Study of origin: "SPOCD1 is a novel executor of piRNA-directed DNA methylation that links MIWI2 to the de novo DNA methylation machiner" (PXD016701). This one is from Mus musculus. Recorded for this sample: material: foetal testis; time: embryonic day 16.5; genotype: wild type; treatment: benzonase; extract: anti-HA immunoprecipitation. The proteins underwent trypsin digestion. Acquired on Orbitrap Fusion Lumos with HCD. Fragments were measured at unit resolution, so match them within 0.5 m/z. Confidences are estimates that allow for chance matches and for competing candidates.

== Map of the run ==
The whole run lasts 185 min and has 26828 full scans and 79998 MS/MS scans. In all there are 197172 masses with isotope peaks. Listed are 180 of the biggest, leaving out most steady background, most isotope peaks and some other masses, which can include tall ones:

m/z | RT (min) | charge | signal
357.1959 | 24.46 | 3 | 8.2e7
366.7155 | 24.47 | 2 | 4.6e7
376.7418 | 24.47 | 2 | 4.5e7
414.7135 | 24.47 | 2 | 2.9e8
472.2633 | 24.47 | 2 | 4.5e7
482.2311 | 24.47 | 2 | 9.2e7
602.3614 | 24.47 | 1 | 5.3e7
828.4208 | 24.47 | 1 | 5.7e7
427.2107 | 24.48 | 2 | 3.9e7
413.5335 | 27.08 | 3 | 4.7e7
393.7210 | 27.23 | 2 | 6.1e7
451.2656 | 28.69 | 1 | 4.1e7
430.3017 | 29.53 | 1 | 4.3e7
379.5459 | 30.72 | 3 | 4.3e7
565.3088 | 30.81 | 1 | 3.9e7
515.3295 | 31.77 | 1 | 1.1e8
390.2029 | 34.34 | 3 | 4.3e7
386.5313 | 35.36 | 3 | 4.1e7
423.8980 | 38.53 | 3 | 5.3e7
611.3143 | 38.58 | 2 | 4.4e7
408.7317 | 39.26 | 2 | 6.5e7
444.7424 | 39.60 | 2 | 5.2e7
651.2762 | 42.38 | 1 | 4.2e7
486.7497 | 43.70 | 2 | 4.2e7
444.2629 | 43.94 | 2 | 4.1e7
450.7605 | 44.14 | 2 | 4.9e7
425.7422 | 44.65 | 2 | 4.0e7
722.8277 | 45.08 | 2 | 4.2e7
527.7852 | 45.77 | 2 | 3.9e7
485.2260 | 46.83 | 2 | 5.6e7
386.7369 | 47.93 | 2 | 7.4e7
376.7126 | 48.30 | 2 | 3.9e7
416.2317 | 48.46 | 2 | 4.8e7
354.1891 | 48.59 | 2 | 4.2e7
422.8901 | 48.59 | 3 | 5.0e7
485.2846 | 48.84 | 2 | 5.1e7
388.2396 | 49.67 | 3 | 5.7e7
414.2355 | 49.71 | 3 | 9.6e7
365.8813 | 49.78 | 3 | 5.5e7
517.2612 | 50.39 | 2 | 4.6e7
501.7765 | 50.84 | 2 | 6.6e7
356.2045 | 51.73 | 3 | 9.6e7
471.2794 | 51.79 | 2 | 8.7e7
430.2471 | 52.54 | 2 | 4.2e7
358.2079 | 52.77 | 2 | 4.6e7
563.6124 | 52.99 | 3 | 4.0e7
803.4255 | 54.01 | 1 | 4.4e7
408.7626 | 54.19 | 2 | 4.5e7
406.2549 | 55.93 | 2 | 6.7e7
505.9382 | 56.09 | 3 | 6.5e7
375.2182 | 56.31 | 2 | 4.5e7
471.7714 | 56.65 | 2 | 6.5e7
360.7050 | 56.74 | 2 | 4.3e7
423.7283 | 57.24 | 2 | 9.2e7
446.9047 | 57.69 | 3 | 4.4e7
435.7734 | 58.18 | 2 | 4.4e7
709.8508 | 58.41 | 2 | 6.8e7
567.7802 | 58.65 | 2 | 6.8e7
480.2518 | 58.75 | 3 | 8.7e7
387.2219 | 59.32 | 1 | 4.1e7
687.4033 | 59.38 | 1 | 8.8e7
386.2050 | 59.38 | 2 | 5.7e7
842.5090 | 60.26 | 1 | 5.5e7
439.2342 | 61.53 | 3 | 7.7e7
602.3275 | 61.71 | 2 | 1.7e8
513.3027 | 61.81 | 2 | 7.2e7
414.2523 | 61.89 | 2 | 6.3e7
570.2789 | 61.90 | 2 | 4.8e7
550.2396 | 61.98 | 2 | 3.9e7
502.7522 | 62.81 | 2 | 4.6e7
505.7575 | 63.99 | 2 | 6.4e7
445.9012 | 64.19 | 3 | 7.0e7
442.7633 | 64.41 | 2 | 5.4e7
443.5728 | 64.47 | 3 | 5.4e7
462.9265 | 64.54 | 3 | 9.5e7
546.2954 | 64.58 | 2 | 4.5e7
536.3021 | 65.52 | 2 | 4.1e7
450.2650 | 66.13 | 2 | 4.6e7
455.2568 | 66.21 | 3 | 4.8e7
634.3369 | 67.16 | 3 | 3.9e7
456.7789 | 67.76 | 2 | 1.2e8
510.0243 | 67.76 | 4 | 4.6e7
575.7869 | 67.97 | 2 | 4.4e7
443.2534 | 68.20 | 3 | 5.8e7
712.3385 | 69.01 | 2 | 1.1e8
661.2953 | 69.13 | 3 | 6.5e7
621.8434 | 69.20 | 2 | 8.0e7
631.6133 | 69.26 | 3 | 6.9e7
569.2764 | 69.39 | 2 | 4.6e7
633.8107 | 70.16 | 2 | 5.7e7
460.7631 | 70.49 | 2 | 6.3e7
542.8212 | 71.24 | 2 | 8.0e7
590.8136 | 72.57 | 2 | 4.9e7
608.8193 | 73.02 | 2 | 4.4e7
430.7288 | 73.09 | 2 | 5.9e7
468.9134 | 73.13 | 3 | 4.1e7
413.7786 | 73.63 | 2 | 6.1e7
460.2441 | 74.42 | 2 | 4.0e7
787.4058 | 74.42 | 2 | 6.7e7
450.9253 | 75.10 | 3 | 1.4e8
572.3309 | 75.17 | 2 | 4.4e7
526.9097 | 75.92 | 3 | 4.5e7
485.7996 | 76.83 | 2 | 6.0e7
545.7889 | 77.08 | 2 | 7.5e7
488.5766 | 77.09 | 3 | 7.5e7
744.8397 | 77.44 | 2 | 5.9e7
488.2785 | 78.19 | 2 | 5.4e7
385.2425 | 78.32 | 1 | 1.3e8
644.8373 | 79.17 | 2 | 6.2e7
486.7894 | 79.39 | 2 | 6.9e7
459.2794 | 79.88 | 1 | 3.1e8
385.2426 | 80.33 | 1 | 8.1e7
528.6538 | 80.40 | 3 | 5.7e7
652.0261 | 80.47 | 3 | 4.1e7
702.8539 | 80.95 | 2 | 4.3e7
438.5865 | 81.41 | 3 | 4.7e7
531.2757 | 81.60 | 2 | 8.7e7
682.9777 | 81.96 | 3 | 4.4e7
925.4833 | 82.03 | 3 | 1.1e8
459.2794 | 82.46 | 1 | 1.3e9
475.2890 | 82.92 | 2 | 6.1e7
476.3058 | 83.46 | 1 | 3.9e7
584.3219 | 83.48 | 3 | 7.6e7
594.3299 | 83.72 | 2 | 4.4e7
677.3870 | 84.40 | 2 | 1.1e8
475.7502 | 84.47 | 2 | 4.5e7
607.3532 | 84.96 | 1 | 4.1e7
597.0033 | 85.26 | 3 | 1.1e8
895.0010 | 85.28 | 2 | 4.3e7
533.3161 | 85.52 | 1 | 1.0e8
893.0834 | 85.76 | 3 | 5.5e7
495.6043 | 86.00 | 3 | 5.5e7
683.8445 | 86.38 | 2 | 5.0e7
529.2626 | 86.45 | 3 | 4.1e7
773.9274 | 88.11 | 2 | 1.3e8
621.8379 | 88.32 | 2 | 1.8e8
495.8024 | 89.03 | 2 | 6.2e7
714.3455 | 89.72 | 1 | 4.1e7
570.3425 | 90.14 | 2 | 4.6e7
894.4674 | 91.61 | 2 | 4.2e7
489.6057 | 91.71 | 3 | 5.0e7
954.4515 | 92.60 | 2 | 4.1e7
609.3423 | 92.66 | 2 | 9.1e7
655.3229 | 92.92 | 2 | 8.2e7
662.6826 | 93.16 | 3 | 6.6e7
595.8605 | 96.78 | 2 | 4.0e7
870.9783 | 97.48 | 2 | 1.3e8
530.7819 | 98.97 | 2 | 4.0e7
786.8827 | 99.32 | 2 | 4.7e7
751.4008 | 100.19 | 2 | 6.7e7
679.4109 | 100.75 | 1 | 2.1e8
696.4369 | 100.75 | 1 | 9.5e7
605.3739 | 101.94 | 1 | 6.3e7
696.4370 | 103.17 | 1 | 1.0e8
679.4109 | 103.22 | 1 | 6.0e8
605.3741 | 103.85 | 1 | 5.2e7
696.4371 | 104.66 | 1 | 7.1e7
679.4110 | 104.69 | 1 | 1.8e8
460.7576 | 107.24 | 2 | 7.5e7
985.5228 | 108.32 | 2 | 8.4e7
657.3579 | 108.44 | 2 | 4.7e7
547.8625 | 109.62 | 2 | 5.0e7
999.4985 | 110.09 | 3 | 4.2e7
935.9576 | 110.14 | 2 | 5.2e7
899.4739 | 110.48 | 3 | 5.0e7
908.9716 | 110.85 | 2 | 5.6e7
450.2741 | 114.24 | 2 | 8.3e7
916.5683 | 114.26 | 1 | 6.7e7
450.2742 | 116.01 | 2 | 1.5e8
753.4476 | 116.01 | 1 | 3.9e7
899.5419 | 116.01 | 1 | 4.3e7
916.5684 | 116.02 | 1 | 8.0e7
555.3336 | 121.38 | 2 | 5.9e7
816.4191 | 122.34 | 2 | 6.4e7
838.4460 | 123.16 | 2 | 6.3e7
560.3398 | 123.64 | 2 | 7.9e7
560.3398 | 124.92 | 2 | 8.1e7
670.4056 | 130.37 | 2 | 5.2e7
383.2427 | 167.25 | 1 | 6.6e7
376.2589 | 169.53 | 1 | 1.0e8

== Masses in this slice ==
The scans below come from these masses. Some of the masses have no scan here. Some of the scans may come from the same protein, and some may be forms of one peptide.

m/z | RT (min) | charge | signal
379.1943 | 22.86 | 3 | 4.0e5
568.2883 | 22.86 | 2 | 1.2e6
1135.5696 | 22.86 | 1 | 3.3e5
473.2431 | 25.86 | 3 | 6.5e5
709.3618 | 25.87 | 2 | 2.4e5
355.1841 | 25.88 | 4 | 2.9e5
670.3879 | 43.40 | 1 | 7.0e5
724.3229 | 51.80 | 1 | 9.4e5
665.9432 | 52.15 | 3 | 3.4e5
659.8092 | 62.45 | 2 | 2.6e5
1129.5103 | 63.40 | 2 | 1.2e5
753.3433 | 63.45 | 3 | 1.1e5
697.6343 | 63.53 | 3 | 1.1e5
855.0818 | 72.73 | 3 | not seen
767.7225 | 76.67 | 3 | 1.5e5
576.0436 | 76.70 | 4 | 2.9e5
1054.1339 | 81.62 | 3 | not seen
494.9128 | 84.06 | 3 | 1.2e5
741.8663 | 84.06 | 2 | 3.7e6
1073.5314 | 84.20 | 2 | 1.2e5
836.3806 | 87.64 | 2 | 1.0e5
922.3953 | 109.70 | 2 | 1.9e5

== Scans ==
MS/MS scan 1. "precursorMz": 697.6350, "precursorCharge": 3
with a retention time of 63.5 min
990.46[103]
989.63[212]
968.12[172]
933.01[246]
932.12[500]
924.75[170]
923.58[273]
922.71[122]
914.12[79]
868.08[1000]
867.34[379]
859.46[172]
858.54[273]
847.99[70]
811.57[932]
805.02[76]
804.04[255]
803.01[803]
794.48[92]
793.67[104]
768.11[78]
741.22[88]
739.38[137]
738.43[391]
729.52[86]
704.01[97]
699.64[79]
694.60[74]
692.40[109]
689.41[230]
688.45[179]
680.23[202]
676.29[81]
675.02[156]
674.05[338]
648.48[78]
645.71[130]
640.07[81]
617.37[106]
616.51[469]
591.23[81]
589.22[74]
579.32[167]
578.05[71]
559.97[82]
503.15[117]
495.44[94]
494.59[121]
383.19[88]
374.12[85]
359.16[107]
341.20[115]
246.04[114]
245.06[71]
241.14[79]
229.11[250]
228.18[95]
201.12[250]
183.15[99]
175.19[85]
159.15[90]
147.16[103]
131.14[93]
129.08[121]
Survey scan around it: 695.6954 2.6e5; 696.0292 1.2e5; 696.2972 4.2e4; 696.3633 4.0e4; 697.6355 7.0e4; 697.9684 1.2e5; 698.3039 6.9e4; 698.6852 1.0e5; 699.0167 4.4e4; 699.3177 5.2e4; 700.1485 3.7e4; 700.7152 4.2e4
Likeliest peptide: LDEEEEDNEGGEWERVR
Reliability: confident
From: Eukaryotic translation initiation factor 3 subunit C (Eif3c, Q8R1B4)
Peak annotations:
- 159.15: W immonium
- 175.19: y1
- 201.12: a2
- 229.11: b2
- 616.51: y10++
- 674.05: y11++ or b12++
- 738.43: y12++
- 803.01: y13++
- 867.34: y14++
- 932.12: y15++
- 989.63: y16++

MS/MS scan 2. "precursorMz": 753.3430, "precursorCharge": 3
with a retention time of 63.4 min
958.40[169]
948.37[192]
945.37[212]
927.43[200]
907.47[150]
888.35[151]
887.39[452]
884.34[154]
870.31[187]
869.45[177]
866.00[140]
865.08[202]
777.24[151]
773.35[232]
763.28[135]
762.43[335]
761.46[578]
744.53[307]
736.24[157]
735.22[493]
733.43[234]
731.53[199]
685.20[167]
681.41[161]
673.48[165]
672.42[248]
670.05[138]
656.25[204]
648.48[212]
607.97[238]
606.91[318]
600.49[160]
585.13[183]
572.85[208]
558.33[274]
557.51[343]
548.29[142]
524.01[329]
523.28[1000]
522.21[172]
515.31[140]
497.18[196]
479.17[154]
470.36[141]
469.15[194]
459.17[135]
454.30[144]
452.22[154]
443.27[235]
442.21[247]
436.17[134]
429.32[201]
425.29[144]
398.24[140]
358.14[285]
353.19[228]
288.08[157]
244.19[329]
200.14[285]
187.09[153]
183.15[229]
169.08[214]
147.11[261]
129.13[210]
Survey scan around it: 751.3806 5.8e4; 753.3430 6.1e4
Likeliest peptide: AQGGDGVLDATGEEANTNAENPK
Reliability: confident
From: Putative ATP-dependent RNA helicase DHX57 (Dhx57, Q6P5D3)
Peak annotations:
- 129.13: y1-H2O or b3++
- 147.11: y1
- 200.14: b2
- 244.19: y2
- 358.14: y3
- 469.15: b6-NH3 or y4-H2O
- 522.21: b12++
- 558.33: y5
- 672.42: y6
- 773.35: y7
- 869.45: y8-H2O
- 884.34: b10
- 887.39: y8
- 888.35: y8 iso1
- 958.40: y9

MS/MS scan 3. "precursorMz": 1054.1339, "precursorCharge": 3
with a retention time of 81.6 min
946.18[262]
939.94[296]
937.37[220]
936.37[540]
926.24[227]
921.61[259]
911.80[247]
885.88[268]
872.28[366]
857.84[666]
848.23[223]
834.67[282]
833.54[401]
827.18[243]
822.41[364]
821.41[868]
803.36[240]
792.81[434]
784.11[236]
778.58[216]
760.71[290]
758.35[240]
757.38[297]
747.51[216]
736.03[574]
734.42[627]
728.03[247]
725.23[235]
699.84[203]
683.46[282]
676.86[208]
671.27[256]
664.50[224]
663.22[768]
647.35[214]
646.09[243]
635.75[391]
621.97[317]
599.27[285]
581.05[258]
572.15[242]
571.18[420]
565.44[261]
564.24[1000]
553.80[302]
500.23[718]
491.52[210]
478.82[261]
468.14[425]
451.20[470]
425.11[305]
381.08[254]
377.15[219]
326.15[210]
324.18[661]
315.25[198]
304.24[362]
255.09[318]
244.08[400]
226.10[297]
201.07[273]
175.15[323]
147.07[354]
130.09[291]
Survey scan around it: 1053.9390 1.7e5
Likeliest peptide: [-17.0265]-QLTPPEGSSKSEQDQAENEGEDSAVLM[+15.9949]ER
Reliability: fairly confident
From: Eukaryotic translation initiation factor 3 subunit C (Eif3c, Q8R1B4)
Peak annotations:
- 175.15: y1
- 226.10: y3++
- 304.24: y2
- 326.15: b3
- 451.20: y3
- 564.24: y4
- 663.22: y5
- 676.86: b13++
- 683.46: y12++
- 734.42: y6
- 803.36: y7-H2O
- 821.41: y7
- 822.41: y7 iso1
- 936.37: y8
- 937.37: y8 iso1

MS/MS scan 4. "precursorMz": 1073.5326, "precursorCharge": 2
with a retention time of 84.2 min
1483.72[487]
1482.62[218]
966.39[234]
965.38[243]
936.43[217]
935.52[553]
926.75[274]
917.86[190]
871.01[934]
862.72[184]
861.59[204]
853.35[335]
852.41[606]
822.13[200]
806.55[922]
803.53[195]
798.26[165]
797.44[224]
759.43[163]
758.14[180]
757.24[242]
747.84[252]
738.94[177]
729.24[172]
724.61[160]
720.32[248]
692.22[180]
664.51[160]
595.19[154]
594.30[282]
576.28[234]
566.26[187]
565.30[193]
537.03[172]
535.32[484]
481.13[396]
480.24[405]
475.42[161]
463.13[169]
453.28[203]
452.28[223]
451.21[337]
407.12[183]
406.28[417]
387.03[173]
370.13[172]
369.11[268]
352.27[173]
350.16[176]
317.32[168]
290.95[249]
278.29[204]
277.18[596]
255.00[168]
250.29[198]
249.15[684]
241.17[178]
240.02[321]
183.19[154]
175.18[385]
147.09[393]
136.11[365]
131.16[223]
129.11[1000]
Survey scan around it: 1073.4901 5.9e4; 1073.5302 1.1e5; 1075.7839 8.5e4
Likeliest peptide: YLEEKGTTEEIC[+57.0215]QIYLR with an M+1 precursor
Reliability: fairly confident
From: Eukaryotic translation initiation factor 3 subunit C (Eif3c, Q8R1B4)
Peak annotations:
- 175.18: y1
- 249.15: a2
- 277.18: b2
- 406.28: b3
- 451.21: y3
- 535.32: b4
- 692.22: y5 or a6
- 720.32: b6
- 803.53: b7-H2O
- 852.41: y6
- 853.35: y6 iso1
- 861.59: y14-H2O++
- 965.38: y7
- 1482.62: y12

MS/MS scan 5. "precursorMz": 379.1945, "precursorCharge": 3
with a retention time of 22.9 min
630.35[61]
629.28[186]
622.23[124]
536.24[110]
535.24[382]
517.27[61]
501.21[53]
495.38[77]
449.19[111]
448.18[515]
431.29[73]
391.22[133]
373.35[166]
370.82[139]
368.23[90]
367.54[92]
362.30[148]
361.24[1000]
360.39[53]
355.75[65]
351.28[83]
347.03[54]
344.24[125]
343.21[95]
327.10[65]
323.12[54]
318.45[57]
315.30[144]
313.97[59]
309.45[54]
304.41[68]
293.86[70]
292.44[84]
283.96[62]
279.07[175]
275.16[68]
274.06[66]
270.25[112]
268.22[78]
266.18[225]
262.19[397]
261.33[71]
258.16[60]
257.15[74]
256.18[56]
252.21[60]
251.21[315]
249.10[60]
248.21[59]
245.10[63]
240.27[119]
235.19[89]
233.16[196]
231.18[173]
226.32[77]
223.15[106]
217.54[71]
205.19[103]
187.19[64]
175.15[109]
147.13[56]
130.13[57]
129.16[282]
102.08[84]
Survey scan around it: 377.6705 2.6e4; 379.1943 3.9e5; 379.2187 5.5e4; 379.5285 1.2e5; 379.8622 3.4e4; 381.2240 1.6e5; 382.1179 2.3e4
Likeliest peptide: KKQESSGESR
Reliability: confident
From: Eukaryotic translation initiation factor 3 subunit C (Eif3c, Q8R1B4)
Peak annotations:
- 129.16: b2++
- 175.15: y1
- 245.10: y2-NH3
- 257.15: b2
- 262.19: y2
- 268.22: y5++
- 368.23: b3-NH3
- 391.22: y3
- 448.18: y4
- 449.19: y4 iso1
- 517.27: y5-H2O
- 535.24: y5
- 536.24: y5 iso1
- 622.23: y6

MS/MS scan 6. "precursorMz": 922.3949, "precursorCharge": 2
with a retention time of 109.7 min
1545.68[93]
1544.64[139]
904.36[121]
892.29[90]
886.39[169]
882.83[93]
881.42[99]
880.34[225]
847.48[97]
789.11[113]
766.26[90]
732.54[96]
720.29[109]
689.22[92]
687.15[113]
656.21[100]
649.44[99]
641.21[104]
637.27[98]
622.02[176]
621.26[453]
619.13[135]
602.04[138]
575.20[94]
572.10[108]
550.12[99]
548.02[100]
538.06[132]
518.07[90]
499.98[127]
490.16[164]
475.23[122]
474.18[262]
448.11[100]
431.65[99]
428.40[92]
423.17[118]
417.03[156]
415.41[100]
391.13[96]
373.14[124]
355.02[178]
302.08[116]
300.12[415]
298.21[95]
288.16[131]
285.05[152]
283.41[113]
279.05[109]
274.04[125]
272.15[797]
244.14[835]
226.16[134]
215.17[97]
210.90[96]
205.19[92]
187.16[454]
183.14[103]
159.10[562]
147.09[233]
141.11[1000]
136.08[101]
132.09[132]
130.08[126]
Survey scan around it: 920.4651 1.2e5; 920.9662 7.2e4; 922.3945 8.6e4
Likeliest peptide: IWDDGDDFC[+57.0215]VFTEPK
Reliability: confident
From: Putative ATP-dependent RNA helicase DHX57 (Dhx57, Q6P5D3)
Peak annotations:
- 130.08: y1-NH3
- 147.09: y1
- 159.10: W immonium
- 226.16: y2-H2O
- 244.14: y2
- 272.15: a2
- 300.12: b2
- 373.14: y3
- 474.18: y4
- 621.26: y5
- 720.29: y6
- 880.34: y7
- 881.42: y7 iso1
- 1544.64: y13
- 1545.68: y13 iso1

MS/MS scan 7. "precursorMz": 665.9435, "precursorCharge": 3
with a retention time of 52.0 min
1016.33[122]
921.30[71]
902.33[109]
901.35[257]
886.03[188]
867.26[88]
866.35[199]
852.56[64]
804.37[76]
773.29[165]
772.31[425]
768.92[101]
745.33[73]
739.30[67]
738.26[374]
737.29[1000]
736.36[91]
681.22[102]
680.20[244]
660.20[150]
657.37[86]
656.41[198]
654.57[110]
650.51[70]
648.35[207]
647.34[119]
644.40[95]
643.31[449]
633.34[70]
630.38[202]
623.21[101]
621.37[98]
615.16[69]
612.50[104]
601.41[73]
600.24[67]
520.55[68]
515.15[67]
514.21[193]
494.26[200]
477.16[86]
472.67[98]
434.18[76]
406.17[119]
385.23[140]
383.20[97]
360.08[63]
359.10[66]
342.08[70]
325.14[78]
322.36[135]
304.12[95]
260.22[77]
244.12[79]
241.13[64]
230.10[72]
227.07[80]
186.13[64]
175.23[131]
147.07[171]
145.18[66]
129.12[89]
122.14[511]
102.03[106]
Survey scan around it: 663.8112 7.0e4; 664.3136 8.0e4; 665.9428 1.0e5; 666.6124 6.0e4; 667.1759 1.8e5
Likeliest peptide: RLDEEEEDNEGGEW[+3.9949]ER
Reliability: fairly confident
From: Eukaryotic translation initiation factor 3 subunit C (Eif3c, Q8R1B4)
Peak annotations:
- 129.12: a1
- 175.23: y1
- 304.12: y2
- 322.36: b5++
- 385.23: b3
- 477.16: y3-NH3
- 494.26: y3
- 514.21: b4
- 515.15: b4 iso1
- 621.37: b10-H2O++
- 623.21: y4
- 630.38: b10++
- 643.31: b5
- 644.40: b5 iso1
- 660.20: precursor-H2O+++
- 680.20: y5
- 681.22: y5 iso1
- 737.29: y6
- 738.26: y6 iso1
- 772.31: b6
- 773.29: b6 iso1
- 866.35: y7
- 867.26: y7 iso1
- 901.35: b7
- 902.33: b7 iso1
- 1016.33: b8

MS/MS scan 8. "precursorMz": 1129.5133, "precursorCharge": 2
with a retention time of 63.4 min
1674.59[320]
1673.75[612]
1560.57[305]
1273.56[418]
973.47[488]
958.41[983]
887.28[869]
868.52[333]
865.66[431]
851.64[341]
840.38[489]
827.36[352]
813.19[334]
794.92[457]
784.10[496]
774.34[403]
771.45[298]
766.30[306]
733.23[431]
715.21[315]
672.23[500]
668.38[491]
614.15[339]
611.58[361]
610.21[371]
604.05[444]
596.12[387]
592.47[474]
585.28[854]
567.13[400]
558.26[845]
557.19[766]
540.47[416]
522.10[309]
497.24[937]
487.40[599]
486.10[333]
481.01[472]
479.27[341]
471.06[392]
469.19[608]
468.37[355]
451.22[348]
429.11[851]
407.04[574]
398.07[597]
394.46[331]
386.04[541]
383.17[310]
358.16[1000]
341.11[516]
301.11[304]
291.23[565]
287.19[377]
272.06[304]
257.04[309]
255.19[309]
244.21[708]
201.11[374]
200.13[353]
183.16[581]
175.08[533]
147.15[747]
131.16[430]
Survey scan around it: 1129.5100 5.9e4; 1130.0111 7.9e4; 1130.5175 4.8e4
Same neutral mass as scan 2, at another charge and at about the same time. Recurring here: scan 2's b2, y1, y2, y3, y5, y6 and y9.
Likeliest peptide: AQGGDGVLDATGEEANTNAENPK
Reliability: confident
From: Putative ATP-dependent RNA helicase DHX57 (Dhx57, Q6P5D3)
Peak annotations:
- 147.15: y1
- 200.13: b2
- 244.21: y2
- 257.04: b3
- 358.16: y3
- 429.11: b5
- 486.10: b6
- 558.26: y5
- 585.28: b7
- 672.23: y6
- 771.45: y15-H2O++
- 887.28: y8 or y17++
- 958.41: y9
- 1273.56: y12
- 1560.57: y15
- 1673.75: y16
- 1674.59: y16 iso1

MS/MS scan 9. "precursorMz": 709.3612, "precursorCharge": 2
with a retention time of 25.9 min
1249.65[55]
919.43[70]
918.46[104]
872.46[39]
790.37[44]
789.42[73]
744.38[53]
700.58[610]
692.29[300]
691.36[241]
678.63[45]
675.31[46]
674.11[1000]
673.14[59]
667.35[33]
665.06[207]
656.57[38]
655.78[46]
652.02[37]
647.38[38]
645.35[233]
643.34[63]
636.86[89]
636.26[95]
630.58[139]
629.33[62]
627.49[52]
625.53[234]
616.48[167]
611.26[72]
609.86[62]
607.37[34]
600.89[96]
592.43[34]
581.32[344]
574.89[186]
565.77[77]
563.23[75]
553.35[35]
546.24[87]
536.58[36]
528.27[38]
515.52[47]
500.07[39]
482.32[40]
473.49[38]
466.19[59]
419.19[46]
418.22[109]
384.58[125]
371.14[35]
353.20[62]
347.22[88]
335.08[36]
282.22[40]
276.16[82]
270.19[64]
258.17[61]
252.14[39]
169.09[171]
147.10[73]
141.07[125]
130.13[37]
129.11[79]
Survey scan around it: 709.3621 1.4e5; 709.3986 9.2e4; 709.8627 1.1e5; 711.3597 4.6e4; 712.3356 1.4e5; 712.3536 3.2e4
Likeliest peptide: APTTEEDKKAAEK
Reliability: confident
From: Eukaryotic translation initiation factor 3 subunit C (Eif3c, Q8R1B4)
Peak annotations:
- 129.11: y1-H2O
- 141.07: a2
- 147.10: y1
- 169.09: b2
- 252.14: b3-H2O
- 258.17: y2-H2O
- 270.19: b3
- 276.16: y2
- 347.22: y3
- 353.20: b4-H2O
- 371.14: b4
- 418.22: y4
- 482.32: b5-H2O
- 528.27: y5-H2O
- 546.24: y5
- 574.89: y10++
- 611.26: b6-H2O
- 616.48: y11-H2O++
- 625.53: y11++
- 629.33: b6
- 636.26: b12++
- 665.06: y12-H2O++
- 674.11: y12++
- 700.58: precursor-H2O++
- 744.38: b7
- 789.42: y7
- 790.37: y7 iso1
- 872.46: b8
- 918.46: y8
- 919.43: y8 iso1
- 1249.65: y11

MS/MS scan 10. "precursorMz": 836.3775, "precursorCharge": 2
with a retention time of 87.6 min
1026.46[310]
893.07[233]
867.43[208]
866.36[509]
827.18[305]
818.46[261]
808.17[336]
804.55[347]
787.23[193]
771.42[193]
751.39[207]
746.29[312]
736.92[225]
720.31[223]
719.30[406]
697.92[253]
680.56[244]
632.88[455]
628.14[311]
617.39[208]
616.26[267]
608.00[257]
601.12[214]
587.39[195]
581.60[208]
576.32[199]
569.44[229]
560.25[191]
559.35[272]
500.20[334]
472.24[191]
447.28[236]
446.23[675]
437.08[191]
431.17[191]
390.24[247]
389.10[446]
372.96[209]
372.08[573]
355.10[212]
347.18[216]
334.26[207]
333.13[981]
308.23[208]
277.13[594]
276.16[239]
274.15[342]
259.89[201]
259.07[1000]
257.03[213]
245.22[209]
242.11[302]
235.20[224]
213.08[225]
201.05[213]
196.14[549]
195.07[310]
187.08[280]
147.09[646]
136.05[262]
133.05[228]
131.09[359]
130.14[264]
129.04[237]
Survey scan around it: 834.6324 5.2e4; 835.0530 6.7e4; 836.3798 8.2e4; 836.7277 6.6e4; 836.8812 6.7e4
Likeliest peptide: EM[+15.9949]LQQC[+57.0215]FC[+57.0215]IIGEK
Reliability: confident
From: Caspase activity and apoptosis inhibitor 1 (Caap1, Q8VDY9)
Peak annotations:
- 129.04: y1-H2O
- 147.09: y1
- 259.07: b2-H2O
- 276.16: y2
- 277.13: b2
- 333.13: y3
- 372.08: b3-H2O
- 372.96: b3-H2O iso1
- 446.23: y4
- 447.28: y4 iso1
- 500.20: b4-H2O
- 559.35: y5
- 719.30: y6
- 720.31: y6 iso1
- 827.18: precursor-H2O++
- 866.36: y7
- 867.43: y7 iso1
- 1026.46: y8

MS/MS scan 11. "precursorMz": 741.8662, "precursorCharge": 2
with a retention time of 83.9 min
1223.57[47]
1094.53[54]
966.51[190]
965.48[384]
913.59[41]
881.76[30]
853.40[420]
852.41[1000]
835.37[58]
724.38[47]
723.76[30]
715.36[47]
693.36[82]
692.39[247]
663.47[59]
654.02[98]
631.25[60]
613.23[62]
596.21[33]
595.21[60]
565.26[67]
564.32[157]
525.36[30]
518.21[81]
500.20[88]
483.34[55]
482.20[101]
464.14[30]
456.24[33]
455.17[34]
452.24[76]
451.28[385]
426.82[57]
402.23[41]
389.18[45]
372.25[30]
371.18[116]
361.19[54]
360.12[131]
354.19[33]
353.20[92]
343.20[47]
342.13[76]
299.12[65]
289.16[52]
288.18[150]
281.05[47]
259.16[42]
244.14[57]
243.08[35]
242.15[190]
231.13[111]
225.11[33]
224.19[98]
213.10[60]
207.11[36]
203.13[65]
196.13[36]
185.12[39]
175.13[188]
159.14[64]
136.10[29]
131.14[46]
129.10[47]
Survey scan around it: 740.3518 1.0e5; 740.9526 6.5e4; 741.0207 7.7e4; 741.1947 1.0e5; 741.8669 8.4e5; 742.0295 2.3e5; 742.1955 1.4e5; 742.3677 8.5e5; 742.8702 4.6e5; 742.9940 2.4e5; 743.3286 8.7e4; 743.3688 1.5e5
Likeliest peptide: GTTEEIC[+57.0215]QIYLR
Reliability: confident
From: Eukaryotic translation initiation factor 3 subunit C (Eif3c, Q8R1B4)
Peak annotations:
- 131.14: a2
- 136.10: Y immonium
- 159.14: b2
- 175.13: y1
- 242.15: b3-H2O
- 288.18: y2
- 371.18: b4-H2O
- 372.25: b4-H2O iso1
- 389.18: b4
- 426.82: y6++
- 451.28: y3
- 452.24: y3 iso1
- 500.20: b5-H2O
- 518.21: b5
- 564.32: y4
- 565.26: y4 iso1
- 613.23: b6-H2O
- 631.25: b6
- 654.02: y10-H2O++
- 692.39: y5
- 693.36: y5 iso1
- 835.37: y6-NH3
- 852.41: y6
- 853.40: y6 iso1
- 965.48: y7
- 966.51: y7 iso1
- 1094.53: y8
- 1223.57: y9

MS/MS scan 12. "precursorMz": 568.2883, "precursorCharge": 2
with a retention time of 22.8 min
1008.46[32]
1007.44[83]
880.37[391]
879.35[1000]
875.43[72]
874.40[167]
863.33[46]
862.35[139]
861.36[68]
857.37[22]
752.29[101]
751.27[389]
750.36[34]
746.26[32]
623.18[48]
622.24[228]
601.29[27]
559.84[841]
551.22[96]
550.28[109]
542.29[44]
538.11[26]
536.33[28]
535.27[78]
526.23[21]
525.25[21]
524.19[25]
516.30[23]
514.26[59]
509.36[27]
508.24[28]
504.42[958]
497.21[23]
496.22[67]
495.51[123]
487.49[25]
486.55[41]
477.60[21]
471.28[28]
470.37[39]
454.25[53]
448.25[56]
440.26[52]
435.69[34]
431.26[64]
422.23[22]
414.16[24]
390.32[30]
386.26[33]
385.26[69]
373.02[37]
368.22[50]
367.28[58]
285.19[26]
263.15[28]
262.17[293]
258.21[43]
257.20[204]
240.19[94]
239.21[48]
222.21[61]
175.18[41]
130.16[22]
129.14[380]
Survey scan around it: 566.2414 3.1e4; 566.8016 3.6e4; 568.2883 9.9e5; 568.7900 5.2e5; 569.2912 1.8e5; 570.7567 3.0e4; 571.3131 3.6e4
Same neutral mass as scan 5, at another charge and at about the same time. Shared peaks include scan 5's b2, y1, y2, y4, y5 and y6.
Likeliest peptide: KKQESSGESR
Reliability: confident
From: Eukaryotic translation initiation factor 3 subunit C (Eif3c, Q8R1B4)
Peak annotations:
- 175.18: y1
- 239.21: b2-H2O
- 240.19: b2-NH3
- 257.20: b2
- 262.17: y2
- 385.26: b3
- 440.26: y8++
- 448.25: y4
- 495.51: y9-H2O++
- 496.22: b4-H2O
- 504.42: y9++
- 514.26: b4
- 535.27: y5
- 536.33: y5 iso1
- 601.29: b5
- 622.24: y6
- 623.18: y6 iso1
- 751.27: y7
- 752.29: y7 iso1
- 857.37: b8-NH3
- 861.36: y8-H2O
- 862.35: y8-NH3
- 863.33: y8-NH3 iso1
- 874.40: b8
- 875.43: b8 iso1
- 879.35: y8
- 880.37: y8 iso1
- 1007.44: y9
- 1008.46: y9 iso1

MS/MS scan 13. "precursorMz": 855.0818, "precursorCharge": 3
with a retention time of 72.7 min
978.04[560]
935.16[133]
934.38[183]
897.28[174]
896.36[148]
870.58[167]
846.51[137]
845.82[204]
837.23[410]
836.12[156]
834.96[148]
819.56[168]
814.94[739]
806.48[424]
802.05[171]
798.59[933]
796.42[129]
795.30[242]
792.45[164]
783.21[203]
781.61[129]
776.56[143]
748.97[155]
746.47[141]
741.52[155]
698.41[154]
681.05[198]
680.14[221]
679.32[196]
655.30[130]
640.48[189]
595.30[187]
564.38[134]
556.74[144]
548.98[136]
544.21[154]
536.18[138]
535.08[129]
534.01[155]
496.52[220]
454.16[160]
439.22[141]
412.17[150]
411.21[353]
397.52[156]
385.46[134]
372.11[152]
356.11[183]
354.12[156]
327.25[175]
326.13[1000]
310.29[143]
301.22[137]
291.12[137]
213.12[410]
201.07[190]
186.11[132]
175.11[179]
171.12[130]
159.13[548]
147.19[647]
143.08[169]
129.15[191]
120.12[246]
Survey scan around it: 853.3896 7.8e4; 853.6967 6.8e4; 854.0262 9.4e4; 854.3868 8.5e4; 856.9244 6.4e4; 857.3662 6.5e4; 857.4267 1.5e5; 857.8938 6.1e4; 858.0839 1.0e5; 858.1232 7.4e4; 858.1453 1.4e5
Likeliest peptide: VAPDLISQQDTC[+57.0215]VDSTSSLRENK
Reliability: fairly confident
From: Caspase activity and apoptosis inhibitor 1 (Caap1, Q8VDY9)
Peak annotations:
- 129.15: y1-H2O
- 143.08: a2
- 147.19: y1
- 171.12: b2
- 496.52: b5
- 698.41: y12++
- 746.47: y6
- 748.97: y13++
- 798.59: y21+++
- 870.58: y15++
- 978.04: y17++

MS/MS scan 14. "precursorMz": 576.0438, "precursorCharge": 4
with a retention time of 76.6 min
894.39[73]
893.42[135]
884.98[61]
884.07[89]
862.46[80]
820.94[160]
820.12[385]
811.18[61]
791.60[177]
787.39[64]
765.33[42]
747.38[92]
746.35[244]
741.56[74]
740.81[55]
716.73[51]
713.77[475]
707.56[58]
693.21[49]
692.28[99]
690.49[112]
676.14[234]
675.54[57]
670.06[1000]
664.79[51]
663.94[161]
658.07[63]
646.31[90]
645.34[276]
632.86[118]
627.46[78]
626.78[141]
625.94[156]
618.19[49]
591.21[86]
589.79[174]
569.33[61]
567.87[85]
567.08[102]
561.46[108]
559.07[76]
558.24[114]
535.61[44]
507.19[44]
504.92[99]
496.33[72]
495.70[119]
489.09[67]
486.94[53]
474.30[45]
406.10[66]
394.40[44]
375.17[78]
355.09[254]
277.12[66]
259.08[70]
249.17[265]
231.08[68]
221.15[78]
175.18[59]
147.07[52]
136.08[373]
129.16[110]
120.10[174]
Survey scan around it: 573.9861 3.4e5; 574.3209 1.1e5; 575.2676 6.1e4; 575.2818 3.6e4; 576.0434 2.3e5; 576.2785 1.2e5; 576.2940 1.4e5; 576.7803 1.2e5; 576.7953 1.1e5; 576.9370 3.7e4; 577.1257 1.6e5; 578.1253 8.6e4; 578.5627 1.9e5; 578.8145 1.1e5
Likeliest peptide: YLEEKGTTEEIC[+57.0215]QIYLRR
Reliability: confident
From: Eukaryotic translation initiation factor 3 subunit C (Eif3c, Q8R1B4)
Peak annotations:
- 136.08: Y immonium
- 175.18: y1
- 249.17: a2
- 277.12: b2
- 406.10: b3
- 504.92: y7++
- 561.46: y8++
- 589.79: y14+++
- 591.21: b10++
- 625.94: y9++
- 632.86: y15+++
- 645.34: b5-H2O
- 646.31: b5-H2O iso1
- 690.49: y10++
- 692.28: a6
- 713.77: y17+++
- 740.81: y11++
- 791.60: y12++ or b13++
- 820.12: y13++
- 884.07: y14++

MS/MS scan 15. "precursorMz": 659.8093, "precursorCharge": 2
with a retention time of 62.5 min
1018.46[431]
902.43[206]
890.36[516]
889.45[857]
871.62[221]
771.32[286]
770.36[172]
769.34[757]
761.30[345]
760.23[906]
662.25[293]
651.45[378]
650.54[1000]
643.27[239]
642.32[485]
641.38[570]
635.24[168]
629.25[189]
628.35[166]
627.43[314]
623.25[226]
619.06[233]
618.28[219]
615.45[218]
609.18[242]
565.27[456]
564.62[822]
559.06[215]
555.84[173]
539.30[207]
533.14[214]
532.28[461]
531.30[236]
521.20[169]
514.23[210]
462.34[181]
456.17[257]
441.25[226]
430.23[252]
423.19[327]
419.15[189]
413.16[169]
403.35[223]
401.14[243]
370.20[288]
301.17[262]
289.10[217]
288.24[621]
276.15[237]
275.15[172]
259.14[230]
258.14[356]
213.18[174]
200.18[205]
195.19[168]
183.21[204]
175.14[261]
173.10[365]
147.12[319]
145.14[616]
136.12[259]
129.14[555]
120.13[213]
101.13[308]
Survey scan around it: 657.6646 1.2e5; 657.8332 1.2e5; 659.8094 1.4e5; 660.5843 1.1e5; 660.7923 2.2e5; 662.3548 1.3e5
Likeliest peptide: TAQEEVEEDLR
Reliability: confident
From: Putative ATP-dependent RNA helicase DHX57 (Dhx57, Q6P5D3)
Peak annotations:
- 145.14: a2
- 173.10: b2
- 175.14: y1
- 288.24: y2
- 301.17: b3
- 403.35: y3
- 413.16: b4-NH3
- 430.23: b4
- 514.23: y4-H2O
- 532.28: y4
- 533.14: y4 iso1
- 650.54: precursor-H2O++
- 760.23: y6
- 761.30: y6 iso1
- 769.34: b7-H2O
- 889.45: y7
- 890.36: y7 iso1
- 1018.46: y8

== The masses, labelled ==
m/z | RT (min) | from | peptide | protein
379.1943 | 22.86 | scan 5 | KKQESSGESR | Eif3c
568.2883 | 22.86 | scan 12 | KKQESSGESR | Eif3c
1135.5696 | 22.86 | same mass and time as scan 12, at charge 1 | KKQESSGESR | Eif3c
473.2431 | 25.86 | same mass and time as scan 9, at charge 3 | APTTEEDKKAAEK | Eif3c
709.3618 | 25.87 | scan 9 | APTTEEDKKAAEK | Eif3c
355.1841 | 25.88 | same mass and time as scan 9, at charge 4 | APTTEEDKKAAEK | Eif3c
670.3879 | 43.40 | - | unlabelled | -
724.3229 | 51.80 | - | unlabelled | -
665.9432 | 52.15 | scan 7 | RLDEEEEDNEGGEW[+3.9949]ER | Eif3c
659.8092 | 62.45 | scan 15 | TAQEEVEEDLR | Dhx57
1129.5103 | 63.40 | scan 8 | AQGGDGVLDATGEEANTNAENPK | Dhx57
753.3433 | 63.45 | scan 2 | AQGGDGVLDATGEEANTNAENPK | Dhx57
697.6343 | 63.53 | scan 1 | LDEEEEDNEGGEWERVR | Eif3c
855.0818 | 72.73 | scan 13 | VAPDLISQQDTC[+57.0215]VDSTSSLRENK | Caap1
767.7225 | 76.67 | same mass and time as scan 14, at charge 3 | YLEEKGTTEEIC[+57.0215]QIYLRR | Eif3c
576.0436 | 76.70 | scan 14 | YLEEKGTTEEIC[+57.0215]QIYLRR | Eif3c
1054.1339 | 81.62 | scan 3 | [-17.0265]-QLTPPEGSSKSEQDQAENEGEDSAVLM[+15.9949]ER | Eif3c
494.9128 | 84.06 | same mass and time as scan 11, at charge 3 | GTTEEIC[+57.0215]QIYLR | Eif3c
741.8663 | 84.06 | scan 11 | GTTEEIC[+57.0215]QIYLR | Eif3c
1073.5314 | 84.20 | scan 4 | YLEEKGTTEEIC[+57.0215]QIYLR with an M+1 precursor | Eif3c
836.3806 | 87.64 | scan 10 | EM[+15.9949]LQQC[+57.0215]FC[+57.0215]IIGEK | Caap1
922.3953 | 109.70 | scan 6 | IWDDGDDFC[+57.0215]VFTEPK | Dhx57

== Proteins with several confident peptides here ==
- Scans 1, 3, 4, 5, 7, 9, 11, 12 and 14: 8 peptides of Eukaryotic translation initiation factor 3 subunit C (Eif3c, Q8R1B4). These scans cover residues 199-208, 258-270, 286-303, 487-504 and 520-548 of its 911 residues.
- Scans 2, 6, 8 and 15: 3 peptides of Putative ATP-dependent RNA helicase DHX57 (Dhx57, Q6P5D3). These scans cover residues 58-72, 769-779 and 1191-1213 of its 1388 residues.
- Scans 10 and 13: 2 peptides of Caspase activity and apoptosis inhibitor 1 (Caap1, Q8VDY9). These scans cover residues 125-137 and 195-217 of its 356 residues.